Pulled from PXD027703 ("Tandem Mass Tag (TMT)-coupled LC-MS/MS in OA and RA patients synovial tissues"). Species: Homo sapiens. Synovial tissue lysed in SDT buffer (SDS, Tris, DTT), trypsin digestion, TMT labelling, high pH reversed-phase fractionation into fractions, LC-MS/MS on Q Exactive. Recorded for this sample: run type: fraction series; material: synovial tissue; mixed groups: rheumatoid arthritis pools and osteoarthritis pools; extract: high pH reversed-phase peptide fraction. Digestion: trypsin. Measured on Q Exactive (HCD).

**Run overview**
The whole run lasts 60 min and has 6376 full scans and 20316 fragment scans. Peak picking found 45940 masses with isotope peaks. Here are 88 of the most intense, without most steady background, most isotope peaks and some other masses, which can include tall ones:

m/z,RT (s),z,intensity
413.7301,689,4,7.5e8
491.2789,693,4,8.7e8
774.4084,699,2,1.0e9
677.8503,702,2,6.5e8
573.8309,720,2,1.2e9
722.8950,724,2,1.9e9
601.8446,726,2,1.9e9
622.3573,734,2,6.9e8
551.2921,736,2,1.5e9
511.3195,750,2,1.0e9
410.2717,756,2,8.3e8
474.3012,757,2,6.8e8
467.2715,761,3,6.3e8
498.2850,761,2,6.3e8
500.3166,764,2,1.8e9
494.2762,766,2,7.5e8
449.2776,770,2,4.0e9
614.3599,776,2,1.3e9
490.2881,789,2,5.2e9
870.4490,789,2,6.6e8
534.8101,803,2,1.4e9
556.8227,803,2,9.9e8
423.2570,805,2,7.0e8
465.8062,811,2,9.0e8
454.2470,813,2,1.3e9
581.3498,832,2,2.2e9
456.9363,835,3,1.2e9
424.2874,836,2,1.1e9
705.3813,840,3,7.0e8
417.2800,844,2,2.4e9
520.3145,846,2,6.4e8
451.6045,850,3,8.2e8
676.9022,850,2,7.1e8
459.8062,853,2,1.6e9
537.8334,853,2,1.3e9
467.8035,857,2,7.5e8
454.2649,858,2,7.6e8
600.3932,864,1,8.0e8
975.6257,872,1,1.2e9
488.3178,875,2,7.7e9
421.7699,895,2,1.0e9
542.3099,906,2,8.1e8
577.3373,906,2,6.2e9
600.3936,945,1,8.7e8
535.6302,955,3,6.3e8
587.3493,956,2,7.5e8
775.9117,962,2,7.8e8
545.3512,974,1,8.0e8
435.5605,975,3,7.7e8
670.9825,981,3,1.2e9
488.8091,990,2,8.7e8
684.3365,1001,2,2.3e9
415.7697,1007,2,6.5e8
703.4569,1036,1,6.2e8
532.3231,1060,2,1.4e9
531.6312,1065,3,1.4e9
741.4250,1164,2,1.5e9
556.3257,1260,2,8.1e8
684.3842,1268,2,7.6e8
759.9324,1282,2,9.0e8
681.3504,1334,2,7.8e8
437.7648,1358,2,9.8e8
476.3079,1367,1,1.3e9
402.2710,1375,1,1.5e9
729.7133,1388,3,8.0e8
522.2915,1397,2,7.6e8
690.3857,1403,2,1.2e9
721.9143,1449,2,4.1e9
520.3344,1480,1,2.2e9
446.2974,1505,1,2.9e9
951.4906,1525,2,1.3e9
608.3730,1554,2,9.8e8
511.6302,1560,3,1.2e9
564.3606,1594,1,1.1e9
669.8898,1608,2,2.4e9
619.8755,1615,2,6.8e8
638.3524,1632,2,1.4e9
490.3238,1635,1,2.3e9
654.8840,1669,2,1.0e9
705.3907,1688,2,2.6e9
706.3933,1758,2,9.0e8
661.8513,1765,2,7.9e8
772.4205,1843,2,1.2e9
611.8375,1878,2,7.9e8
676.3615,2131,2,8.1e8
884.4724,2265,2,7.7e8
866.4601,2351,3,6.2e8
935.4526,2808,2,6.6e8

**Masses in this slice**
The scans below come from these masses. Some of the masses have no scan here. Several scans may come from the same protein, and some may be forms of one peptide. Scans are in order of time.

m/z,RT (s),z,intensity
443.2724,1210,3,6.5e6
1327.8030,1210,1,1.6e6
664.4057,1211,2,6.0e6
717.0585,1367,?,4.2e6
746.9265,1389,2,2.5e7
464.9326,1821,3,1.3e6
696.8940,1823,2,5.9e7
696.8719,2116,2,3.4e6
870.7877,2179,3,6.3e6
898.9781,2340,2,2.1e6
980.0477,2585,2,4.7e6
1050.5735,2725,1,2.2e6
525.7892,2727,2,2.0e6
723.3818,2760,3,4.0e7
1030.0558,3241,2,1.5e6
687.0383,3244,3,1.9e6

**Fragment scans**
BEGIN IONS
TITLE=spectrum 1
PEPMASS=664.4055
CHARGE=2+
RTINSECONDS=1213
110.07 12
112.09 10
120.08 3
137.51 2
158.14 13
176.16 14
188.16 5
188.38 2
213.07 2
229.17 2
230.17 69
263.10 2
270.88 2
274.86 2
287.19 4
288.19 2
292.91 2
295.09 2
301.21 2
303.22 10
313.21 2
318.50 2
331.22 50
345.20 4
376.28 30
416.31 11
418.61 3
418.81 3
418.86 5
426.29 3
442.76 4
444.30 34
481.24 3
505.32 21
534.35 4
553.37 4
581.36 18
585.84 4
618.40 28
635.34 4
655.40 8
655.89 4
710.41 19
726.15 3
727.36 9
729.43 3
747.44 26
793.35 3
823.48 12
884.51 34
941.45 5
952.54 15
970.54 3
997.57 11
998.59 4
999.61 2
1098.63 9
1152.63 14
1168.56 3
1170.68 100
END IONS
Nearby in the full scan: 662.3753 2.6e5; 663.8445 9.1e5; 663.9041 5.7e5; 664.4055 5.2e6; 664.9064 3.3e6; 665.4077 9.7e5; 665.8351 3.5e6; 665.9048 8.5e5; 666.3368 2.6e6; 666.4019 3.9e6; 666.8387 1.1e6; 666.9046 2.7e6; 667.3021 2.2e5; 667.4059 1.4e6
Candidate sequences: {"[TMT6plex]-TIHELEK[TMT6plex]": 0.99}
From: Myosin-7 (MYH7, P12883) (or a close relative)
Peak labels: H immonium 110.07; whole tag 230.17; a1 303.22; b1 331.22; y1 376.28; a2 416.31; b2-H2O 426.29; y5++ 442.76; b2 444.30; y2 505.32; a3 553.37; b3 581.36; y3 618.40; precursor-H2O++ 655.40; precursor-NH3++ 655.89; b4 710.41; y4-H2O 729.43; y4 747.44; b5 823.48; y5 884.51; b6 952.54; y6 997.57

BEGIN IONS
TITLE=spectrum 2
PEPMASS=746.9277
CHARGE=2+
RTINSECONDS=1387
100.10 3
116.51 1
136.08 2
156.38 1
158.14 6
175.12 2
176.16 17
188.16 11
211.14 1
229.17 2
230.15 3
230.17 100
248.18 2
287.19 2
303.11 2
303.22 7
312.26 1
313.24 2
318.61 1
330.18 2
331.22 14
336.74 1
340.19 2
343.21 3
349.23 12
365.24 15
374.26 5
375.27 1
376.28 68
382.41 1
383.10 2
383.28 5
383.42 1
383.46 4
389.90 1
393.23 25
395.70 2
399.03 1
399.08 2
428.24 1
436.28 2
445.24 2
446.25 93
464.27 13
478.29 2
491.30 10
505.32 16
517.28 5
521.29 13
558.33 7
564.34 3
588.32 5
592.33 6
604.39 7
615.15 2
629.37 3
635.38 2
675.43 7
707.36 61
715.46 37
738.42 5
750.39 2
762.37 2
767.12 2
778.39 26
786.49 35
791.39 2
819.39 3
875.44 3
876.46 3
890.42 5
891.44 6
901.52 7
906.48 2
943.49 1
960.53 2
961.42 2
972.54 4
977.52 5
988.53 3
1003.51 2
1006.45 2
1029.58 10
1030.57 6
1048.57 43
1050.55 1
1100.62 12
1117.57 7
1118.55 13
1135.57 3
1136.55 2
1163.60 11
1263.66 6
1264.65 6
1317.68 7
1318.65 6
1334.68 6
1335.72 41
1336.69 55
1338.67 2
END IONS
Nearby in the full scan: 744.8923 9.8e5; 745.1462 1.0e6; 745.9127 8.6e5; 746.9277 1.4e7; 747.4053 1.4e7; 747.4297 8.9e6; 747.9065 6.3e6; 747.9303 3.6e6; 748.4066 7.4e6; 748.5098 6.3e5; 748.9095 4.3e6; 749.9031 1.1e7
Candidate sequences: {"[TMT6plex]-YAGADAPIEK[TMT6plex]": 0.99}
From: Myosin-7 (MYH7, P12883)
Peak labels: Y immonium 136.08; whole tag 230.17; PIE internal 340.19; a1 365.24; y1 376.28; b1 393.23; a2 436.28; b2 464.27; y2 505.32; b3 521.29; a4 564.34; b4 592.33; b5 707.36; y4 715.46; precursor-NH3++ 738.42; b6 778.39; y5 786.49; b7 875.44; y6 901.52; a8 960.53; b8 988.53; y8 1029.58; y9 1100.62; b9 1117.57

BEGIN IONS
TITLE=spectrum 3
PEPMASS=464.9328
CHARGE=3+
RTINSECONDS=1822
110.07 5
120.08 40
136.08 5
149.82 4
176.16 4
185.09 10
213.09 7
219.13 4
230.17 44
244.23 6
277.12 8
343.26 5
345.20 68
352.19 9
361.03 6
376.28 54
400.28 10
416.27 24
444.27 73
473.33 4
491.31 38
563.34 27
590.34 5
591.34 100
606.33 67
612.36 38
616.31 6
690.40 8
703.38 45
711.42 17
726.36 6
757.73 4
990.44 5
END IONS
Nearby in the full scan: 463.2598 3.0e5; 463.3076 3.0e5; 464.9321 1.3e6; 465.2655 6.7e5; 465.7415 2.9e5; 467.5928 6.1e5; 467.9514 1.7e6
Candidate sequences: {"[TMT6plex]-DVFVPDDK[TMT6plex]": 0.99}
From: Myosin-7 (MYH7, P12883)
Peak labels: F immonium 120.08; PD-CO internal 185.09; PD internal 213.09; whole tag 230.17; b1 345.20; y4++ 352.19; y1 376.28; a2 416.27; b2 444.27; y2 491.31; a3 563.34; b3 591.34; y3 606.33; b4 690.40; y4 703.38

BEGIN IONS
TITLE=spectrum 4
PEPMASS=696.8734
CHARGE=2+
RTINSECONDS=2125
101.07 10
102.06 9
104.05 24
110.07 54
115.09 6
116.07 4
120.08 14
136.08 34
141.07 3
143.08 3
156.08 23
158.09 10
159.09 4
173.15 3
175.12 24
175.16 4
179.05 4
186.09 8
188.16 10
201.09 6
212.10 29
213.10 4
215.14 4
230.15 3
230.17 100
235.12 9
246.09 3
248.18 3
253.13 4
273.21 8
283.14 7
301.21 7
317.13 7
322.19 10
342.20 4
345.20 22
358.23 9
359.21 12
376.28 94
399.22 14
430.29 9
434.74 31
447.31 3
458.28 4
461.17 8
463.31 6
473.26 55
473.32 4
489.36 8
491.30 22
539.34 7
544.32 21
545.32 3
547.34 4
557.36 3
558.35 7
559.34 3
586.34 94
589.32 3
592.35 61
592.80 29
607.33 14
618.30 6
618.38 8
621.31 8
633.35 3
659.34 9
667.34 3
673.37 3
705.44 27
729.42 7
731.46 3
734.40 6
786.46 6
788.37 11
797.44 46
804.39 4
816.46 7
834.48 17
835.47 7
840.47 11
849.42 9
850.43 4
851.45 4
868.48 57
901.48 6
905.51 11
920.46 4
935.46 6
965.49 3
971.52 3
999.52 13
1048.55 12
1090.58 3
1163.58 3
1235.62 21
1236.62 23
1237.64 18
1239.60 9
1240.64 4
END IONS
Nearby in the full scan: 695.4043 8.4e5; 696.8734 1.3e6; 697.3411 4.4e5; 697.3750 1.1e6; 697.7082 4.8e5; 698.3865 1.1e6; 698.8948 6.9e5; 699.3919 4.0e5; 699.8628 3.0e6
Candidate sequences: {"[TMT6plex]-DFELN[Deamidated]ALNAR": 0.70, "other": 0.30}
From: Myosin-7 (MYH7, P12883), if the peptide is right
Peak labels: E immonium 102.06; F immonium 120.08; y1-NH3 158.09; y1 175.12; whole tag 230.17; b1 345.20; y5 544.32; b3 621.31; y6 659.34; b4 734.40; b5 849.42; y8 901.48; b6 920.46; y9 1048.55

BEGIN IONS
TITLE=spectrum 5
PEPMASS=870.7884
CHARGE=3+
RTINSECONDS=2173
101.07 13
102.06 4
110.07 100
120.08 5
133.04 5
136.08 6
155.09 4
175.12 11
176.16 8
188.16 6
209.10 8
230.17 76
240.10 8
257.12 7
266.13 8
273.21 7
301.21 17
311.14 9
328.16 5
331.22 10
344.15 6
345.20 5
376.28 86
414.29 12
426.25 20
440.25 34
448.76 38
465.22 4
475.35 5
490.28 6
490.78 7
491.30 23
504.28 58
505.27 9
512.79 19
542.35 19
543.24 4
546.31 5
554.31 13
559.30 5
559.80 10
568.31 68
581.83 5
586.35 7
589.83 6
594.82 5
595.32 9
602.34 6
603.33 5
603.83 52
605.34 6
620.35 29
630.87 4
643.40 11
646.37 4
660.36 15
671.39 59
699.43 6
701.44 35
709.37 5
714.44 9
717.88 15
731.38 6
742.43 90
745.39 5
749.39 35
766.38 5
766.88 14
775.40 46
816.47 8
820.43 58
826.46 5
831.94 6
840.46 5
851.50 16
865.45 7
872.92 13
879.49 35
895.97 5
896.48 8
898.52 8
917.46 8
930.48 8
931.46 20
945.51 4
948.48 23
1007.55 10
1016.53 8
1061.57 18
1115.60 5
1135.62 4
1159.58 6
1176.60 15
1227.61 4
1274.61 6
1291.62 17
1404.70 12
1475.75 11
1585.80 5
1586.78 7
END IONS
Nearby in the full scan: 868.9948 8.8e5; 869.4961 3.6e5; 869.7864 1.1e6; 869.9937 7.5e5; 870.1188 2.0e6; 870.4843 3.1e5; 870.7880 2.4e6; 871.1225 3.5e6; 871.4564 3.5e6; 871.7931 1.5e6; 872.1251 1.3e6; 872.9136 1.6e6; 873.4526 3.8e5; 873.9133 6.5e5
Candidate sequences: {"[TMT6plex]-ALQEAHQQALDDLQAEEDK[TMT6plex]": 0.99}
From: Myosin-7 (MYH7, P12883) (or a close relative)
Peak labels: Q immonium 101.07; E immonium 102.06; H immonium 110.07; AH internal 209.10; whole tag 230.17; QQ internal 257.12; HQ internal 266.13; a1 273.21; b1 301.21; QQA internal 328.16; LDD internal 344.15; y1 376.28; b2 414.29; b6++ 440.25; AHQQ internal 465.22; y2 491.30; b7++ 504.28; b3 542.35; b8-H2O++ 559.30; b8-NH3++ 559.80; b8++ 568.31; b9-H2O++ 594.82; b9-NH3++ 595.32; y3-H2O 602.34; b9++ 603.83; y3 620.35; a4 643.40; b10++ 660.36; b4 671.39; b11-NH3++ 709.37; a5 714.44; b11++ 717.88; y4-H2O 731.38; b5 742.43; y4 749.39; b12-NH3++ 766.88; b12++ 775.40; y5 820.43; b13++ 831.94; a6 851.50; b6 879.49; b14++ 895.97; y6-H2O 930.48; y6-NH3 931.46; y6 948.48; b7 1007.55; y7 1061.57; b8 1135.62; y8 1176.60; y9 1291.62; y10 1404.70; y11 1475.75; y12-H2O 1585.80; y12-NH3 1586.78

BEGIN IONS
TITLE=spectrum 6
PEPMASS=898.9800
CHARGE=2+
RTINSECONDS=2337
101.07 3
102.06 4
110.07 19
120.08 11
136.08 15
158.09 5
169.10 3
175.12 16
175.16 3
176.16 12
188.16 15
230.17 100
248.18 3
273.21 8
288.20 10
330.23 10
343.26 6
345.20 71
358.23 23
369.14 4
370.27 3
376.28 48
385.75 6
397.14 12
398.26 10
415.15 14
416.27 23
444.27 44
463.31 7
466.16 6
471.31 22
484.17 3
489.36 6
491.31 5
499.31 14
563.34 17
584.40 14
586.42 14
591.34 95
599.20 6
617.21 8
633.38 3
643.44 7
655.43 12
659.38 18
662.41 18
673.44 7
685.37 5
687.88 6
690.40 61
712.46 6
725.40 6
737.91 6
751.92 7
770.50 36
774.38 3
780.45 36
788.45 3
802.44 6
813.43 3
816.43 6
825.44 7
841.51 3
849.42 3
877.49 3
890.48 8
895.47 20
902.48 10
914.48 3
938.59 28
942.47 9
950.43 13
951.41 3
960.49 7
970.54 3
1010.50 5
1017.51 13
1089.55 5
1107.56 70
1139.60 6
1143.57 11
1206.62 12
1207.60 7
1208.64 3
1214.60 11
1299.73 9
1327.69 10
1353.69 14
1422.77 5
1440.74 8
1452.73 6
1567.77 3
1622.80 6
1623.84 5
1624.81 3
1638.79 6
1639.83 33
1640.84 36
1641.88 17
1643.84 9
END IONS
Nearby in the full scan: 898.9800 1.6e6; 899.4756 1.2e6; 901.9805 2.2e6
Relative to scan 3, the neutral mass is about 404.17 Da heavier. The peaks in common include that scan's b1, b2, b3 and b4. Moved by the same mass: scan 3's y1 to 780.45 (y4 here), y2 to 895.47 (y5 here), y3 to 1010.50 (y6 here), y4 to 1107.56 (y7 here).
Candidate sequences: {"[TMT6plex]-DVFVPDDK[TMT6plex]QEF": 0.99}
From: Myosin-7 (MYH7, P12883)
Peak labels: Q immonium 101.07; E immonium 102.06; F immonium 120.08; whole tag 230.17; b1 345.20; a2 416.27; b2 444.27; a3 563.34; b3 591.34; a4 662.41; PDDK[TMT6plex] internal 685.37; b8++ 687.88; b4 690.40; b9++ 751.92; y4 780.45; PDDK[TMT6plex]Q internal 813.43; b10++ 816.43; precursor-NH3++ 890.48; y5 895.47; b6 902.48; PDDK[TMT6plex]QE internal 942.47; y6 1010.50; b7 1017.51; y7-H2O 1089.55; y7 1107.56; y8 1206.62; y9 1353.69

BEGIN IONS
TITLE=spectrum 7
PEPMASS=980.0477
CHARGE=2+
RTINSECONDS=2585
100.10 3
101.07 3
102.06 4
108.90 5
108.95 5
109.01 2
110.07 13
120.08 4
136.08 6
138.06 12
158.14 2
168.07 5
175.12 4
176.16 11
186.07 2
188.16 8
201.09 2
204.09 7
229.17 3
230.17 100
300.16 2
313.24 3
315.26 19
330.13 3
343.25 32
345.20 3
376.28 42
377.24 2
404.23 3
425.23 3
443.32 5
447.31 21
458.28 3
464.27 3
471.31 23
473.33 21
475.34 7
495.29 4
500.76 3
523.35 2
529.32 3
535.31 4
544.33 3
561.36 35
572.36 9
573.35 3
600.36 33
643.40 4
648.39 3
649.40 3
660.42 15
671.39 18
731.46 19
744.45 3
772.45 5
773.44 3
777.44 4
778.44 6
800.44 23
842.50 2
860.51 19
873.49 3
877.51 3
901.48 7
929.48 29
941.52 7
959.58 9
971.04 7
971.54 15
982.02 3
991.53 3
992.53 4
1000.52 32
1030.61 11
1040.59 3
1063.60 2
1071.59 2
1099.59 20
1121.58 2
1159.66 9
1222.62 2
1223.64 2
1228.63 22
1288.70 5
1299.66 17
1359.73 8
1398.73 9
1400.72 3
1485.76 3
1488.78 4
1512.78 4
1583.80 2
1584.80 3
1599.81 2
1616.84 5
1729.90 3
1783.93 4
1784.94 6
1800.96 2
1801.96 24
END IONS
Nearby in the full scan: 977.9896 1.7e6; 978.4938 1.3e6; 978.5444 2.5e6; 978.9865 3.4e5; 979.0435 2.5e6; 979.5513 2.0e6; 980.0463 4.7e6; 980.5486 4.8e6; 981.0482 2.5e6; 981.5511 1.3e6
Candidate sequences: {"[TMT6plex]-LQEAEEAVEAVNAK[TMT6plex]": 0.99}
From: Myosin-7 (MYH7, P12883)
Peak labels: Q immonium 101.07; E immonium 102.06; EA internal 201.09; whole tag 230.17; EAV internal 300.16; a1 315.26; EAE internal 330.13; b1 343.25; y1 376.28; a2 443.32; y2 447.31; b2 471.31; y3-NH3 544.33; y3 561.36; a3 572.36; b3 600.36; y4-NH3 643.40; y4 660.42; b4 671.39; y5 731.46; b5 800.44; y6-H2O 842.50; y6 860.51; a6 901.48; b6 929.48; y7 959.58; precursor-H2O++ 971.04; precursor-NH3++ 971.54; b7 1000.52; y8 1030.61; a8 1071.59; b8 1099.59; y9 1159.66; b9 1228.63; y10 1288.70; b10 1299.66; y11 1359.73; b11 1398.73; y12 1488.78; b12 1512.78; b13 1583.80; b13 isotope 1584.80; y13-NH3 1599.81; y13 1616.84

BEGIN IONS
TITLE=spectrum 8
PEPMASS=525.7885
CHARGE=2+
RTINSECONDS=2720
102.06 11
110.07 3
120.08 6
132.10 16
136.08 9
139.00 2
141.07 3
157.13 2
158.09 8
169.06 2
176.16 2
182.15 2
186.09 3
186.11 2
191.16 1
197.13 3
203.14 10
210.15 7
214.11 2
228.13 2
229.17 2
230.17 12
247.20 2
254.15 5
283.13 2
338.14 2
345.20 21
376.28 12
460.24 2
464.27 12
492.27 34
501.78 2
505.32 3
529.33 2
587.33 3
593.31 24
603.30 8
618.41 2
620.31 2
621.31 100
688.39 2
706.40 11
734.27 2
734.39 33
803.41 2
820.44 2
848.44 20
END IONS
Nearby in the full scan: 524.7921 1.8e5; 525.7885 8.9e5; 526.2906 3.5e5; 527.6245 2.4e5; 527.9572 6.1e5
Candidate sequences: {"[TMT6plex]-DFELNAL": 0.98}
From: Myosin-7 (MYH7, P12883)
Peak labels: E immonium 102.06; F immonium 120.08; y1 132.10; NA-CO internal 158.09; NA internal 186.09; y2 203.14; LN internal 228.13; whole tag 230.17; b1 345.20; a2 464.27; b2 492.27; a3 593.31; b3-H2O 603.30; b3 621.31; a4 706.40; b4 734.39; a5 820.44; b5 848.44

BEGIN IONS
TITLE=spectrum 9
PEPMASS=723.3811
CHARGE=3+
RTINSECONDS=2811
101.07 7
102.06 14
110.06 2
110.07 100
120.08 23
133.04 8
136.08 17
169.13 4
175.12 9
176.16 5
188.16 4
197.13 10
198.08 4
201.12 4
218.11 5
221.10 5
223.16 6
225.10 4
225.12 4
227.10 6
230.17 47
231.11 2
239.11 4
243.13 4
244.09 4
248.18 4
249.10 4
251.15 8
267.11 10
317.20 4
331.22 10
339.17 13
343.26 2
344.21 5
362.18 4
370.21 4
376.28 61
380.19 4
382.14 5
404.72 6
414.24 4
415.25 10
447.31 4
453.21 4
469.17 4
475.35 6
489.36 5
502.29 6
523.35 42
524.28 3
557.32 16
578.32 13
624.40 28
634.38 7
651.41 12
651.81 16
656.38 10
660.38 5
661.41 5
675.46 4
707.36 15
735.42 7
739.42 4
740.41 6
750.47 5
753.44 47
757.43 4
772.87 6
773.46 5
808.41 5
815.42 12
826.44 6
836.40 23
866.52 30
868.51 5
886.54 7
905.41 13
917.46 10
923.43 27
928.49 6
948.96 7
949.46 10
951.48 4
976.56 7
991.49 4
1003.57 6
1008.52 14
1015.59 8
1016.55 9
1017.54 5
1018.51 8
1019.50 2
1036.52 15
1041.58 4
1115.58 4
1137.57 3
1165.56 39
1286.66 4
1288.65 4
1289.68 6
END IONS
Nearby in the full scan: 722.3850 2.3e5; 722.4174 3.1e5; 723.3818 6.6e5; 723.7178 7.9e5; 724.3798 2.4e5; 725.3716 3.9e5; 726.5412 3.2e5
Candidate sequences: {"[TMT6plex]-NAYEESLEHLETFK[TMT6plex]": 0.99}
From: Myosin-7 (MYH7, P12883) (or a close relative)
Peak labels: E immonium 102.06; H immonium 110.07; F immonium 120.08; Y immonium 136.08; SL internal 201.12; HL-CO internal 223.16; LE-H2O internal 225.12; whole tag 230.17; EH-CO internal 239.11; LE internal 243.13; EH-H2O internal 249.10; HL internal 251.15; EH internal 267.11; b1 344.21; LEH-H2O internal 362.18; y1 376.28; LEH internal 380.19; b2 415.25; y6++ 502.29; y2 523.35; b3 578.32; y3 624.40; b9++ 651.81; b4 707.36; y4-H2O 735.42; y4 753.44; b11++ 772.87; a5 808.41; b5 836.40; y5 866.52; b6-H2O 905.41; b6 923.43; a7 1008.52; b7-H2O 1018.51; b7-NH3 1019.50; b7 1036.52; a8 1137.57; b8 1165.56

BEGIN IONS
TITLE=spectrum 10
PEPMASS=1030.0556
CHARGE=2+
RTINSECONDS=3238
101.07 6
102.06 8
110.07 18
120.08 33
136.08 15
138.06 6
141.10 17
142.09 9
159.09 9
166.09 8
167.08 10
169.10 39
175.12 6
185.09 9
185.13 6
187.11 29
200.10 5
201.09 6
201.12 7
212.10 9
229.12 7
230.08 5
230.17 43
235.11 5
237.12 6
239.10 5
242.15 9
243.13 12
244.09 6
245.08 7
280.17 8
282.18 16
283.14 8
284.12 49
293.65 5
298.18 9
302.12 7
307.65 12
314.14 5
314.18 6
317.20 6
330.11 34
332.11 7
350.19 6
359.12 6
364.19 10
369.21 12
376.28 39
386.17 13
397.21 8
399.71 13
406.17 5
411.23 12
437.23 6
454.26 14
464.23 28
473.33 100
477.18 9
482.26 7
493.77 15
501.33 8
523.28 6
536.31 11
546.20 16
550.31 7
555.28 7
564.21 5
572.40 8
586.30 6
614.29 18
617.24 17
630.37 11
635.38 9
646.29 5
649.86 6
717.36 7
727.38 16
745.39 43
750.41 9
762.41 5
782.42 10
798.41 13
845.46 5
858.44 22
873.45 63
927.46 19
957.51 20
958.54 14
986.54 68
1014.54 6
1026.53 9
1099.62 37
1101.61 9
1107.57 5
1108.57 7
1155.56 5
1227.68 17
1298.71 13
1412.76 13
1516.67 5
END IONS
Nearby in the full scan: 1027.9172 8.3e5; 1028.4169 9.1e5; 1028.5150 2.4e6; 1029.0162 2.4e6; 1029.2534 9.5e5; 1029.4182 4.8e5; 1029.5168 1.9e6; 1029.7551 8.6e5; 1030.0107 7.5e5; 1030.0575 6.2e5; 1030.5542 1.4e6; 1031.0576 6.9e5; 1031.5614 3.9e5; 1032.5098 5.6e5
Candidate sequences: {"[TMT6plex]-GTLEDQIIQANPALEAF": 0.99}
From: Myosin-7 (MYH7, P12883) (or a close relative)
Peak labels: Q immonium 101.07; E immonium 102.06; F immonium 120.08; y1 166.09; whole tag 230.17; y2 237.12; PAL internal 282.18; ANP internal 283.14; QAN internal 314.14; PALE internal 411.23; a3 473.33; PALEA internal 482.26; b3 501.33; b4 630.37; b5-H2O 727.38; b5 745.39; a6 845.46; b6 873.45; b7 986.54; b8 1099.62; b9 1227.68; b10 1298.71; b11 1412.76

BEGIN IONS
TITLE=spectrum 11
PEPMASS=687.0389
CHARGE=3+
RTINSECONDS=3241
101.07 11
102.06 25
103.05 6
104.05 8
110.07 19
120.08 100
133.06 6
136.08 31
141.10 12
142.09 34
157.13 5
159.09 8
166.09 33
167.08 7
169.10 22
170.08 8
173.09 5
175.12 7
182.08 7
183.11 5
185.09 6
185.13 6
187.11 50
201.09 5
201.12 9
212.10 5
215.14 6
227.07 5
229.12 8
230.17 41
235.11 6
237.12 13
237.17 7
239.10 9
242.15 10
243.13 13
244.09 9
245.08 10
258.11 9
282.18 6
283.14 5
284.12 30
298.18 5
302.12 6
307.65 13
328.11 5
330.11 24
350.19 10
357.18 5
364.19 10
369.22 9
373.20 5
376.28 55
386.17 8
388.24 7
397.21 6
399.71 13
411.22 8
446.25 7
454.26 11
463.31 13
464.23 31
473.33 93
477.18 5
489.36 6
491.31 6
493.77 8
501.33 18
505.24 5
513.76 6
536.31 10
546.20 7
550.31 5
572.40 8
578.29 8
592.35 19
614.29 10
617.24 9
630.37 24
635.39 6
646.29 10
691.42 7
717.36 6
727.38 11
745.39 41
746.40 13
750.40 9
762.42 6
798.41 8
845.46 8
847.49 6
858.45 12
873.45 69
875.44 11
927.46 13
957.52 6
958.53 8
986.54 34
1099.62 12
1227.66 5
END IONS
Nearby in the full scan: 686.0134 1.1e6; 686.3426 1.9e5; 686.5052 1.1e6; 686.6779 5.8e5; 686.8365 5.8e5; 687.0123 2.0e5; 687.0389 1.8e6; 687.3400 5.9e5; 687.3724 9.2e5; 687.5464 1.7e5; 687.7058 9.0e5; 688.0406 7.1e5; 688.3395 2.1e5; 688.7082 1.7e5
Same neutral mass as scan 10, in a different charge state and at about the same time. The peaks in common include that scan's b3, b4, b5, b6, b7, b8, y1 and y2.
Candidate sequences: {"[TMT6plex]-GTLEDQIIQANPALEAF": 0.99}
From: Myosin-7 (MYH7, P12883) (or a close relative)
Peak labels: Q immonium 101.07; E immonium 102.06; F immonium 120.08; y1 166.09; whole tag 230.17; y2 237.12; PAL internal 282.18; ANP internal 283.14; DQI internal 357.18; b2 388.24; PALE internal 411.22; a3 473.33; b3 501.33; b4 630.37; b5-H2O 727.38; b5 745.39; a6 845.46; b6 873.45; b7 986.54; b8 1099.62

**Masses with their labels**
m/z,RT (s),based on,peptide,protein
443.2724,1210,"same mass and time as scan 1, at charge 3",[TMT6plex]-TIHELEK[TMT6plex],MYH7 (or a close relative)
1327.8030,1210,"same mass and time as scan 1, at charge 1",[TMT6plex]-TIHELEK[TMT6plex],MYH7 (or a close relative)
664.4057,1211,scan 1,[TMT6plex]-TIHELEK[TMT6plex],MYH7 (or a close relative)
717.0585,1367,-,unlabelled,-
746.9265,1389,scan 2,[TMT6plex]-YAGADAPIEK[TMT6plex],MYH7
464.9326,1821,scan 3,[TMT6plex]-DVFVPDDK[TMT6plex],MYH7
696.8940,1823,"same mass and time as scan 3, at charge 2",[TMT6plex]-DVFVPDDK[TMT6plex],MYH7
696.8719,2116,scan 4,[TMT6plex]-DFELN[Deamidated]ALNAR (uncertain),"MYH7, if the peptide is right"
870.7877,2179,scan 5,[TMT6plex]-ALQEAHQQALDDLQAEEDK[TMT6plex],MYH7 (or a close relative)
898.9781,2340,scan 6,[TMT6plex]-DVFVPDDK[TMT6plex]QEF,MYH7
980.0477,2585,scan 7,[TMT6plex]-LQEAEEAVEAVNAK[TMT6plex],MYH7
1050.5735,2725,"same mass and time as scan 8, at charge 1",[TMT6plex]-DFELNAL,MYH7
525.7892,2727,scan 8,[TMT6plex]-DFELNAL,MYH7
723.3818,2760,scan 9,[TMT6plex]-NAYEESLEHLETFK[TMT6plex],MYH7 (or a close relative)
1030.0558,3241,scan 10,[TMT6plex]-GTLEDQIIQANPALEAF,MYH7 (or a close relative)
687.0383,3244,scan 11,[TMT6plex]-GTLEDQIIQANPALEAF,MYH7 (or a close relative)

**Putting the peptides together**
- Scans 1, 2, 3, 5, 6, 7, 8, 9, 10 and 11: 9 peptides of Myosin-7 (MYH7, P12883). These scans cover residues 36-46, 214-230, 624-633, 998-1016, 1084-1090, 1397-1410, 1486-1499 and 1522-1528 of its 1935 residues. 4 of the peptides could also come from a close relative. Scan 4 may belong here too.